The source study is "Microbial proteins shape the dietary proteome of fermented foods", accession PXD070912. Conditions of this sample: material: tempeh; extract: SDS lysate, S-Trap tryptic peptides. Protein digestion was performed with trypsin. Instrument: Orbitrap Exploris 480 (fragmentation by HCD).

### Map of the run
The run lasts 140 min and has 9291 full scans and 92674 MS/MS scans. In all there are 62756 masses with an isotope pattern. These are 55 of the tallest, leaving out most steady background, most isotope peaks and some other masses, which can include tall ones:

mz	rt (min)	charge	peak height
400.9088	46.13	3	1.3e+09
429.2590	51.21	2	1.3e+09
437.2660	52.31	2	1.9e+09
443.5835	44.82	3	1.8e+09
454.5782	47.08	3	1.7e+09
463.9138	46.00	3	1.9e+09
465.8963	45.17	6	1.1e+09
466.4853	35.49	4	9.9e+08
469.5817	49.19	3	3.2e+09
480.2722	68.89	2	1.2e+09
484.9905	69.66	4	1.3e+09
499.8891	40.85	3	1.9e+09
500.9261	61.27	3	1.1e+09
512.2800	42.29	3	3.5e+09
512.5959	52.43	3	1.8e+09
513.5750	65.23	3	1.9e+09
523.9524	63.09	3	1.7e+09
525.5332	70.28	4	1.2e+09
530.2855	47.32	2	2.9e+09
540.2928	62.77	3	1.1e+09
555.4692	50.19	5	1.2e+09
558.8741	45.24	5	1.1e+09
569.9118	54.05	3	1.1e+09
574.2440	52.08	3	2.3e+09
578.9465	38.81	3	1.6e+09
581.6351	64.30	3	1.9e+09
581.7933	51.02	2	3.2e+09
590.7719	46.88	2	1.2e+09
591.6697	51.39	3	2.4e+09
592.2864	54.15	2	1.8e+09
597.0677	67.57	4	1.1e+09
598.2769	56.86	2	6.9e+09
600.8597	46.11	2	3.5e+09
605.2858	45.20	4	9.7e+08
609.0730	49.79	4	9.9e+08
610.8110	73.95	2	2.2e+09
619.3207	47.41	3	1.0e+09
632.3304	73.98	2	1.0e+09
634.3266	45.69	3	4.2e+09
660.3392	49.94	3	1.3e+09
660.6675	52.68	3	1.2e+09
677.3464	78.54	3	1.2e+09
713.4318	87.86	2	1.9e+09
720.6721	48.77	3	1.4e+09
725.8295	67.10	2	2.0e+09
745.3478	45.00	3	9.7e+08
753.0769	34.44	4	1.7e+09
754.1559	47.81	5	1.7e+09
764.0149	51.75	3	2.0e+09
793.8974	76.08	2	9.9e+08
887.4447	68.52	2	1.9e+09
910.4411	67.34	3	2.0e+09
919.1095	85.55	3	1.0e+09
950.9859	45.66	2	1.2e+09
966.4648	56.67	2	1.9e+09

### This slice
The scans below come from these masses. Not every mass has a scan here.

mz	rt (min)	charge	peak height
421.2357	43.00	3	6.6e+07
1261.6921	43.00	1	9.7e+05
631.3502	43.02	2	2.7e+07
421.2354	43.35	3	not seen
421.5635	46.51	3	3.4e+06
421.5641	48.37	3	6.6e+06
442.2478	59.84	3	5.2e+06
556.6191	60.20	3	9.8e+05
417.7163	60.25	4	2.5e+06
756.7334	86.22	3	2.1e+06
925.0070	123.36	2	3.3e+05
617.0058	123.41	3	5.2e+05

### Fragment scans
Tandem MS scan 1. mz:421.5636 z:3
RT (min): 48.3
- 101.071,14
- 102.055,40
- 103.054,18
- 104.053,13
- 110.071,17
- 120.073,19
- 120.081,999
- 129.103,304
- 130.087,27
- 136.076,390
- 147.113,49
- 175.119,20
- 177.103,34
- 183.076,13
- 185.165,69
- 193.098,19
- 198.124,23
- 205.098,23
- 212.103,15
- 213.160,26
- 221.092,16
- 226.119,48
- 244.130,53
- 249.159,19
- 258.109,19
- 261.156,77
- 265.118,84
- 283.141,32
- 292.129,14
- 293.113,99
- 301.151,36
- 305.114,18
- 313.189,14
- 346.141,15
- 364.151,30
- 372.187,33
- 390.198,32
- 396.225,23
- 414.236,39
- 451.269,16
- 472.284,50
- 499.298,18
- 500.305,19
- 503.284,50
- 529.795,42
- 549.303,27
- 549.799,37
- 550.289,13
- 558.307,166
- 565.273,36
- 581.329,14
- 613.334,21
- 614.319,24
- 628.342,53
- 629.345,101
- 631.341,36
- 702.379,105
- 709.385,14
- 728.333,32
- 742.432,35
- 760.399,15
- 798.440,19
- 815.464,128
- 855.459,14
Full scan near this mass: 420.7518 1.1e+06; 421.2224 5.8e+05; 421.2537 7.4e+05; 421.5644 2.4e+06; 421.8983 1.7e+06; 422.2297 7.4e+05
Best hit: FGN[Deamidated]KLAQIENK [99%]
Fragment matches:
immonium Q	101.07
immonium E	102.06
immonium F	120.08
y1-H2O+	129.10
y1-NH3+	130.09
y1+	147.11
a2+	177.10
b2+	205.10
y2-NH3+	244.13
y2+	261.16
a3+	292.13
internal GN[Deamidated]K	301.15
internal LAQ	313.19
y3-H2O+	372.19
y3+	390.20
internal GN[Deamidated]KL	414.24
y8++	472.28
y4+	503.28
y9++	529.80
y10-H2O++	549.30
y10-NH3++	549.80
y10++	558.31
y5-H2O+	613.33
y5+	631.34
y6+	702.38
b7+	760.40
y7-NH3+	798.44
y7+	815.46

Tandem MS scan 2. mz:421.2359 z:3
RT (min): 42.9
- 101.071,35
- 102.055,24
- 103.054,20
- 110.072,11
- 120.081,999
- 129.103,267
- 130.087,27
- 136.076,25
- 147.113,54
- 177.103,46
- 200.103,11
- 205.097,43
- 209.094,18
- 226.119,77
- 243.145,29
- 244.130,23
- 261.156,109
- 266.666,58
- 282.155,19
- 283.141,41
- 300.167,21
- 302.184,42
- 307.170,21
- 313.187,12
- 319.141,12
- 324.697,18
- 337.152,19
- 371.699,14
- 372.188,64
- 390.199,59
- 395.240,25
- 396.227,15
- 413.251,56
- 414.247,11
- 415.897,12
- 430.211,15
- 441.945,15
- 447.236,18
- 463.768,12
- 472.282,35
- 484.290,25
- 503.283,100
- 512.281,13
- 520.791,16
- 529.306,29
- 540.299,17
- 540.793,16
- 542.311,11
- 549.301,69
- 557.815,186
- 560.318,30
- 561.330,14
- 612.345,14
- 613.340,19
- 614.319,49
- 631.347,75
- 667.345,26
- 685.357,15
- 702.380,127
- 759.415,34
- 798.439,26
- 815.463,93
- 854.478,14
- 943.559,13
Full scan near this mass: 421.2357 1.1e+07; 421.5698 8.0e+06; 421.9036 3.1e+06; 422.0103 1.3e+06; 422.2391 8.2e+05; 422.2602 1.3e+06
Against scan 1, the neutral mass is about 0.98 Da lighter. The peaks in common include scan 1's b2+, y1+, y2+, y3+, y4+, y6+, y7+ and y8++. Moved by the same mass, divided by the ion's charge: scan 1's b7+ to 759.42, y9++ to 529.31, y10++ to 557.82.
Best hit: FGNKLAQIENK [99%]
Fragment matches:
immonium Q	101.07
immonium E	102.06
immonium F	120.08
y1-H2O+	129.10
y1-NH3+	130.09
y1+	147.11
a2+	177.10
internal AQ	200.10
b2+	205.10
y2-H2O+	243.15
y2-NH3+	244.13
y2+	261.16
internal GNK	300.17
internal LAQ	313.19
b3+	319.14
b7-NH3++	371.70
y3-H2O+	372.19
y3+	390.20
internal GNKL	413.25
b4-NH3+	430.21
b4+	447.24
y8-NH3++	463.77
y8++	472.28
y4+	503.28
y9-NH3++	520.79
y9++	529.31
b5-H2O+	542.31
y10++	557.82
b5+	560.32
b6-H2O+	613.34
parent++	631.35
y6-NH3+	685.36
y6+	702.38
b7+	759.42
y7-NH3+	798.44
y7+	815.46
y8+	943.56

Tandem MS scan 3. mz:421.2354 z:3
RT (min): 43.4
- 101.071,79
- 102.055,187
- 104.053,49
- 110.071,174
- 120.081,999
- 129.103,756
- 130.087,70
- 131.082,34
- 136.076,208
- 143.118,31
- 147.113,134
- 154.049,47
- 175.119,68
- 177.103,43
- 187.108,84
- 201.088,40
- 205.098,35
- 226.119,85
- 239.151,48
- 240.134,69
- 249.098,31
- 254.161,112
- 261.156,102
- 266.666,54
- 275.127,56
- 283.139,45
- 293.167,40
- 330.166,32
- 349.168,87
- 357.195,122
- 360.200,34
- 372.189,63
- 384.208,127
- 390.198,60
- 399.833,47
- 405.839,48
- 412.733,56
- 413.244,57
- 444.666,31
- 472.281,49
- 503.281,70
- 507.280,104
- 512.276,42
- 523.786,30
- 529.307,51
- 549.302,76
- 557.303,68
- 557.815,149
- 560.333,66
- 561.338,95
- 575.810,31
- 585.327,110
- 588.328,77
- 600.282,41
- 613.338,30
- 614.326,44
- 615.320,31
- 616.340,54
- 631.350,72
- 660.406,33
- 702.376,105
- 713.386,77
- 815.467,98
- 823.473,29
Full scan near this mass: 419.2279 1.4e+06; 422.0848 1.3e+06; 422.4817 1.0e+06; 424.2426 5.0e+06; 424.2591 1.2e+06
Same precursor as scan 2 and at about the same time. The peaks in common include scan 2's y2+, y3+, y4+, y6+, y7+, y8++, y9++ and y10++.
Best hit: FGNKLAQIENK [99%]
Fragment matches:
immonium Q	101.07
immonium E	102.06
immonium F	120.08
y1-H2O+	129.10
y1-NH3+	130.09
y2++	131.08
y1+	147.11
a2+	177.10
b2+	205.10
y2+	261.16
y3-H2O+	372.19
y3+	390.20
y8++	472.28
y4+	503.28
y9++	529.31
y10-NH3++	549.30
y10++	557.82
b6-NH3+	614.33
b6+	631.35
y6+	702.38
y7+	815.47

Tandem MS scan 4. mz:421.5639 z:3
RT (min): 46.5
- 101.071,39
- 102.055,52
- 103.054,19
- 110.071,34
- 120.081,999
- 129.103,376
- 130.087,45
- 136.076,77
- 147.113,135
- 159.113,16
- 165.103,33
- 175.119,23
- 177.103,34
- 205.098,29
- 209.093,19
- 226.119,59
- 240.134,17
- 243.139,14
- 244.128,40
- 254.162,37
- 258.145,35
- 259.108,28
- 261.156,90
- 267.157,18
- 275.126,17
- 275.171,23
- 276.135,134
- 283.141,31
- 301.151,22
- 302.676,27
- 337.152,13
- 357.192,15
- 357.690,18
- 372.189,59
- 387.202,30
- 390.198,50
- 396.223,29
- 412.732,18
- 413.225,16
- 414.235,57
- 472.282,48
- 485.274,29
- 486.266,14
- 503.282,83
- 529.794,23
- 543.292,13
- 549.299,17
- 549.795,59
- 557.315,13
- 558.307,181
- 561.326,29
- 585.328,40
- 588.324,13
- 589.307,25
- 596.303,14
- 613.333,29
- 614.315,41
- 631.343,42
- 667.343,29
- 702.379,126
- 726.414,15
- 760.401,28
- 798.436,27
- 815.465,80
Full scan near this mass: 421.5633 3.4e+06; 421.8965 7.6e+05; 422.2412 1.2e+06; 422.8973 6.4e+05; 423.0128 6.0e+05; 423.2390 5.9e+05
Same precursor as scan 1, but 2 min earlier. The peaks in common include scan 1's y3+, y4+, y5+, y6+, y7+, y8++, y9++ and y10++.
Best hit: FGN[Deamidated]KLAQIENK [99%]
Fragment matches:
immonium Q	101.07
immonium E	102.06
immonium F	120.08
y1-H2O+	129.10
y1-NH3+	130.09
y1+	147.11
a2+	177.10
b2+	205.10
y4-H2O++	243.14
y2-NH3+	244.13
y2+	261.16
internal GN[Deamidated]K	301.15
y3-H2O+	372.19
y3+	390.20
internal GN[Deamidated]KL	414.24
y8++	472.28
y4-H2O+	485.27
y4+	503.28
y9++	529.79
b5-H2O+	543.29
y10-H2O++	549.30
y10-NH3++	549.80
y10++	558.31
y5-H2O+	613.33
y5-NH3+	614.32
y5+	631.34
y6+	702.38
b7+	760.40
y7-NH3+	798.44
y7+	815.47

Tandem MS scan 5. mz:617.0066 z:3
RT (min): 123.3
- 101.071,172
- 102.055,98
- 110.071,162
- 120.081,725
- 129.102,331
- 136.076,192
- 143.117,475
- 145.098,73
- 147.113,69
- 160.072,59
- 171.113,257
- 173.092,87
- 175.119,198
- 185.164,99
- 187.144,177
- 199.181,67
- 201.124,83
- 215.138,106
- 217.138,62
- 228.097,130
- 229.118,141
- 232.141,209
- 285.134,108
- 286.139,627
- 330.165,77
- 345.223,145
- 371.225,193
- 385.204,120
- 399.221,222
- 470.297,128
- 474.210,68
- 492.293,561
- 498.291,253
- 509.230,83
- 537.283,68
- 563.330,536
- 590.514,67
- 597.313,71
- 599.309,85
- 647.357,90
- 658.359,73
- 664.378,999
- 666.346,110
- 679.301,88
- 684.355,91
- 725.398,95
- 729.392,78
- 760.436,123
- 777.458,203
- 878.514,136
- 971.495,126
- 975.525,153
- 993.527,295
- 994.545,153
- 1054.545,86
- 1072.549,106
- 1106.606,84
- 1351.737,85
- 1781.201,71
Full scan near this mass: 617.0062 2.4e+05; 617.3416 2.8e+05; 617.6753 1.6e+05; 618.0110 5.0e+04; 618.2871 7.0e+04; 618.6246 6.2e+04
Best hit: GLDLVGSTLDTLTAFLGR [99%]
Fragment matches:
immonium F	120.08
a2+	143.12
internal TA-CO	145.10
b2+	171.11
internal TA	173.09
y1+	175.12
internal TL-CO	187.14
internal LD-CO	201.12
internal TL	215.14
internal LD	229.12
y2+	232.14
b3+	286.14
internal TLD	330.17
y3+	345.22
a4+	371.23
b4+	399.22
a5+	470.30
y4+	492.29
b5+	498.29
y5+	563.33
y6-NH3+	647.36
y6+	664.38
y7-NH3+	760.44
y7+	777.46
y8+	878.51
b10+	971.50
y9-H2O+	975.53
y9+	993.53
b11-H2O+	1054.55
b11+	1072.55
y10+	1106.61
y13+	1351.74

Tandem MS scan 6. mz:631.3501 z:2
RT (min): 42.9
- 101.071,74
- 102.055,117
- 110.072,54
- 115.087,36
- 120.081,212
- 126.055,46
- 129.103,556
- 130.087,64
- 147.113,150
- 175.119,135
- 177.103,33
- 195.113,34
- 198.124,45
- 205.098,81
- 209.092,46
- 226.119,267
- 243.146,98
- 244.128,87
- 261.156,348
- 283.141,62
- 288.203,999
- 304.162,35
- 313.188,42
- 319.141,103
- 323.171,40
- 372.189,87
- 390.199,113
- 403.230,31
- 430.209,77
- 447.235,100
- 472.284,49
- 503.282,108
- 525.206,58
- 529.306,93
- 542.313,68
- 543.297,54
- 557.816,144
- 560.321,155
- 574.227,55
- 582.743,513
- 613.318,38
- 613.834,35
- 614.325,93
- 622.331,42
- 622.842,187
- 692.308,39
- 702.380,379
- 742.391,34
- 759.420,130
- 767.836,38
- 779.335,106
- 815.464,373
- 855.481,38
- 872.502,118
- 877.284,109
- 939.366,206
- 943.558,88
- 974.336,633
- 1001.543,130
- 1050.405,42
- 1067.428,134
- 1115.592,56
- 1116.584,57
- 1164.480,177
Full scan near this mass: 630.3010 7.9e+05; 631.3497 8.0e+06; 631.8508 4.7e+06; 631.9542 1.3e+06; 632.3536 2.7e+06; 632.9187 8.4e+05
Same neutral mass as scan 2, in a different charge state and at about the same time. Shared peaks include scan 2's y3+, y4+, y6+, y7+, y8+, y8++, y9++ and y10++.
Best hit: FGNKLAQIENK [99%]
Fragment matches:
immonium Q	101.07
immonium E	102.06
immonium F	120.08
y1-H2O+	129.10
y1-NH3+	130.09
y1+	147.11
a2+	177.10
b2+	205.10
y2-H2O+	243.15
y2-NH3+	244.13
y2+	261.16
internal LAQ	313.19
b3+	319.14
y3-H2O+	372.19
y3+	390.20
b4-NH3+	430.21
b4+	447.24
y8++	472.28
y4+	503.28
y9++	529.31
b5-H2O+	542.31
b5-NH3+	543.30
y10++	557.82
b5+	560.32
b6-NH3+	614.33
parent-NH3++	622.84
y6+	702.38
b7-NH3+	742.39
b7+	759.42
y7+	815.46
b8-NH3+	855.48
b8+	872.50
y8+	943.56
b9+	1001.54
b10+	1115.59

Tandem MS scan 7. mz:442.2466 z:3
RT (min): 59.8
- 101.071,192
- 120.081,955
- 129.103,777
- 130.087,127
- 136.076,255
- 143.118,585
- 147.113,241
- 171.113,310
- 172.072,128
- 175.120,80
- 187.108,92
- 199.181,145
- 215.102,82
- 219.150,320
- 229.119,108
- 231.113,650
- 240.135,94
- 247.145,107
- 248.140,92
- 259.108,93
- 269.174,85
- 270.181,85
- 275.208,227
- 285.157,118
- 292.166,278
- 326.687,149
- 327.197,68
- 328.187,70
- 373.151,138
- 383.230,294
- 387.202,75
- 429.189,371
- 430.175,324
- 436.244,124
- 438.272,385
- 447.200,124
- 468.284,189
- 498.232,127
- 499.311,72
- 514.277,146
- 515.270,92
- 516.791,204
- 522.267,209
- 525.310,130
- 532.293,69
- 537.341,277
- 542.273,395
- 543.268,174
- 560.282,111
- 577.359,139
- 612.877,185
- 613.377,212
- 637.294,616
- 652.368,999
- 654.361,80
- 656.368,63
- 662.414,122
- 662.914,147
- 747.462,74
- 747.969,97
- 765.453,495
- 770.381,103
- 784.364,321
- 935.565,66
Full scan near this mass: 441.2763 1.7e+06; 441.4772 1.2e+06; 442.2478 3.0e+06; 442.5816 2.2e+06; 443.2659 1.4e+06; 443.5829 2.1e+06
Best hit: unassigned

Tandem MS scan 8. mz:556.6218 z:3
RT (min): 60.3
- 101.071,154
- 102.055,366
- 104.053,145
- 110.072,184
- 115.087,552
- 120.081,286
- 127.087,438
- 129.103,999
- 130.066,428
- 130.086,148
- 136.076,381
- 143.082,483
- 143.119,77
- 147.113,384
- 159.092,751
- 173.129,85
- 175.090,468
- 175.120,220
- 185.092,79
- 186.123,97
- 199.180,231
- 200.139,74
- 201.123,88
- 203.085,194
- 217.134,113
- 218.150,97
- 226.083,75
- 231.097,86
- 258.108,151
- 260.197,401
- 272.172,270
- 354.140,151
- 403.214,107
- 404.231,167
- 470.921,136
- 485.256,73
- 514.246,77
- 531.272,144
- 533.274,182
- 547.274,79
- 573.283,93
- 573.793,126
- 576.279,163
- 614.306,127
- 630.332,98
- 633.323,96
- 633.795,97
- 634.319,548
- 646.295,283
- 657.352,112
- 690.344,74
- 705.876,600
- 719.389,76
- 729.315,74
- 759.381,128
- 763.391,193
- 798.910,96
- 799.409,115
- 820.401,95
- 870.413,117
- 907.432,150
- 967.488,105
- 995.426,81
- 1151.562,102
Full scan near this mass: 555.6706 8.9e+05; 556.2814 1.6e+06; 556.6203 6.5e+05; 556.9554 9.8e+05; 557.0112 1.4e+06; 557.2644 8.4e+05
Best hit: AADPFAKKDWYDIK [99%]
Fragment matches:
a2+	115.09
immonium F	120.08
y1-H2O+	129.10
y1-NH3+	130.09
immonium Y	136.08
b2+	143.08
y1+	147.11
immonium W	159.09
b3+	258.11
y2+	260.20
y11+++	470.92
y10++	657.35
y11++	705.88
y12++	763.39
y13++	798.91
y13++ 13C	799.41
y7+	967.49
Probably mixed in: AMETGKDGKEAAESWTEWAK, charge 4, m/z 557.01; its peaks: b2+ 203.09, y2+ 218.15, y3+ 404.23, y4+ 533.27, y5+ 634.32, y6+ 820.40, y7+ 907.43

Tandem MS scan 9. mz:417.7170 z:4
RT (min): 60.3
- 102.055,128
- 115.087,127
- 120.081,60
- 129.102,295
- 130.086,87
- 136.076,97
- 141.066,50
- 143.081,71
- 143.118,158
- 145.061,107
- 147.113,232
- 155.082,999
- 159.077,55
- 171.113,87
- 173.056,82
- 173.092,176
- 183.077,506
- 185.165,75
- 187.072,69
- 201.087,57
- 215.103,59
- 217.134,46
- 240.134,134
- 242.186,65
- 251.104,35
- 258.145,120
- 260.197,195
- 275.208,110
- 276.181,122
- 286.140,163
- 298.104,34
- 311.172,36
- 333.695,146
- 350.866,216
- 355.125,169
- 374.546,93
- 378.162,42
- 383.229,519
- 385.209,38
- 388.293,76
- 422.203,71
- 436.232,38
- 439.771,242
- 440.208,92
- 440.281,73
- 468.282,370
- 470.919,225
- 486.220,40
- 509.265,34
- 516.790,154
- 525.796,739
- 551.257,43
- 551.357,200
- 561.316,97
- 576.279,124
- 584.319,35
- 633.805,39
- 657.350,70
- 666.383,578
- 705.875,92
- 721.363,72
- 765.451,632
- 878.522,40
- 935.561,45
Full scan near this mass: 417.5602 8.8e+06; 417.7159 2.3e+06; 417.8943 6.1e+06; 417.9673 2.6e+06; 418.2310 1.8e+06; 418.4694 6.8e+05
Same neutral mass as scan 8, at another charge and at about the same time. The peaks in common include scan 8's b2+, y1+, y2+, y10++, y11++ and y11+++.
Best hit: AADPFAKKDWYDIK [90%]
Fragment matches:
a2+	115.09
immonium F	120.08
y1-H2O+	129.10
y1-NH3+	130.09
immonium Y	136.08
b2+	143.08
y1+	147.11
y2-H2O+	242.19
y2+	260.20
y11+++	470.92
y12+++	509.27
y10++	657.35
y11++	705.88
Probably mixed in: EADGIVDYLKK, charge 3, m/z 417.56; its peaks: b2+ 201.09, y2+ 275.21, y3+ 388.29, b5+ 486.22, y4+ 551.36, y5+ 666.38, y6+ 765.45, y8+ 935.56

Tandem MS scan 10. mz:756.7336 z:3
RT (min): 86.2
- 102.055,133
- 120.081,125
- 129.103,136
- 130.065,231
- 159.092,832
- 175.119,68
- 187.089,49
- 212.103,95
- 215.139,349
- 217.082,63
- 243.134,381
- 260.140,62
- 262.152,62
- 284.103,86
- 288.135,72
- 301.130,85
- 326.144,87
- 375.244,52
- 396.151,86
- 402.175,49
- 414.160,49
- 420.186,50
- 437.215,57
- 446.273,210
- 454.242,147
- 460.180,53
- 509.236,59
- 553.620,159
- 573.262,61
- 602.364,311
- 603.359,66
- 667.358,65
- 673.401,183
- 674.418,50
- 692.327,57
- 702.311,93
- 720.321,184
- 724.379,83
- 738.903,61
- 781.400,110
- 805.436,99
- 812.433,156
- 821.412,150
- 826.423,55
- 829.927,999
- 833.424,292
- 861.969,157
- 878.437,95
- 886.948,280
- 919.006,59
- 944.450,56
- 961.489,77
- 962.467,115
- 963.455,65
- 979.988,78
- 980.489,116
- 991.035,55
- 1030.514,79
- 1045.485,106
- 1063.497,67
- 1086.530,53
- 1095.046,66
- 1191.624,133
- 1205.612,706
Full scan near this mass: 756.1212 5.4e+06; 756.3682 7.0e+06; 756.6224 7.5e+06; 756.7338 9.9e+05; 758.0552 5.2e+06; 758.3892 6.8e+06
Best hit: EGTGSIVFTAIGETVSSAGEKVK via the M+1 peak [60%]
Fragment matches:
a1+	102.06
immonium F	120.08
y1-H2O+	129.10
b5-H2O+	414.16
y15++	738.90
y8+	805.44
y16++	812.43
y17++	861.97
y12+	1191.62

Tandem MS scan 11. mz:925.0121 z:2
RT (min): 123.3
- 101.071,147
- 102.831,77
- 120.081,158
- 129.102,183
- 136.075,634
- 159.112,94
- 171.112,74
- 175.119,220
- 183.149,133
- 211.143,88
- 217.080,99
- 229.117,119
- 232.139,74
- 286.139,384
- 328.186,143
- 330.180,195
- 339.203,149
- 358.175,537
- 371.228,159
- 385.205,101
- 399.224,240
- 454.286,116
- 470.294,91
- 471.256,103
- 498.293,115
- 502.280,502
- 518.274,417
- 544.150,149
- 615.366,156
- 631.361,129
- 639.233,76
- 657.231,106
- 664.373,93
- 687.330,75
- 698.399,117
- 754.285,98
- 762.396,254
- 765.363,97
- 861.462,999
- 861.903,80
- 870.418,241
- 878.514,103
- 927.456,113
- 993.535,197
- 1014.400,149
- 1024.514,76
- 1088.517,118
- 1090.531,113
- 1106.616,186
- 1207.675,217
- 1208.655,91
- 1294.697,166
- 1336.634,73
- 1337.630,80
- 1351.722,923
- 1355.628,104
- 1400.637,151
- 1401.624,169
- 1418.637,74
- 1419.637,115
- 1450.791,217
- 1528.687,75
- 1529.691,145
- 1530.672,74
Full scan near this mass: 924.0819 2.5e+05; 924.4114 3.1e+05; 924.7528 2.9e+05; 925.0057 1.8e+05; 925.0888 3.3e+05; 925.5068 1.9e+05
Same neutral mass as scan 5, in a different charge state and at about the same time. Recurring here: scan 5's b5+, y1+, y2+, y6+, y8+, y9+, y10+ and y13+.
Best hit: GLDLVGSTLDTLTAFLGR [99%]
Fragment matches:
immonium F	120.08
b2+	171.11
y1+	175.12
y2+	232.14
b3+	286.14
internal DLV	328.19
a4+	371.23
internal DLVG	385.21
b4+	399.22
a5+	470.29
b5+	498.29
y6+	664.37
y8+	878.51
y9+	993.54
y10+	1106.62
y11+	1207.68
y12+	1294.70
y13+	1351.72
y14+	1450.79

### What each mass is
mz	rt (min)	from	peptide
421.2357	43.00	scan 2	FGNKLAQIENK
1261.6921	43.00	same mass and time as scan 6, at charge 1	FGNKLAQIENK
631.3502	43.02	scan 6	FGNKLAQIENK
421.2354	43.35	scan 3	FGNKLAQIENK
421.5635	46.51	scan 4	FGN[Deamidated]KLAQIENK
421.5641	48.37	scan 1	FGN[Deamidated]KLAQIENK
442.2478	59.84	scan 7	no label
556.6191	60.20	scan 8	AADPFAKKDWYDIK
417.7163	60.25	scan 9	AADPFAKKDWYDIK
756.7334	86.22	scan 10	EGTGSIVFTAIGETVSSAGEKVK via the M+1 peak (uncertain)
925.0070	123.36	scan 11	GLDLVGSTLDTLTAFLGR
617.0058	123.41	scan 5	GLDLVGSTLDTLTAFLGR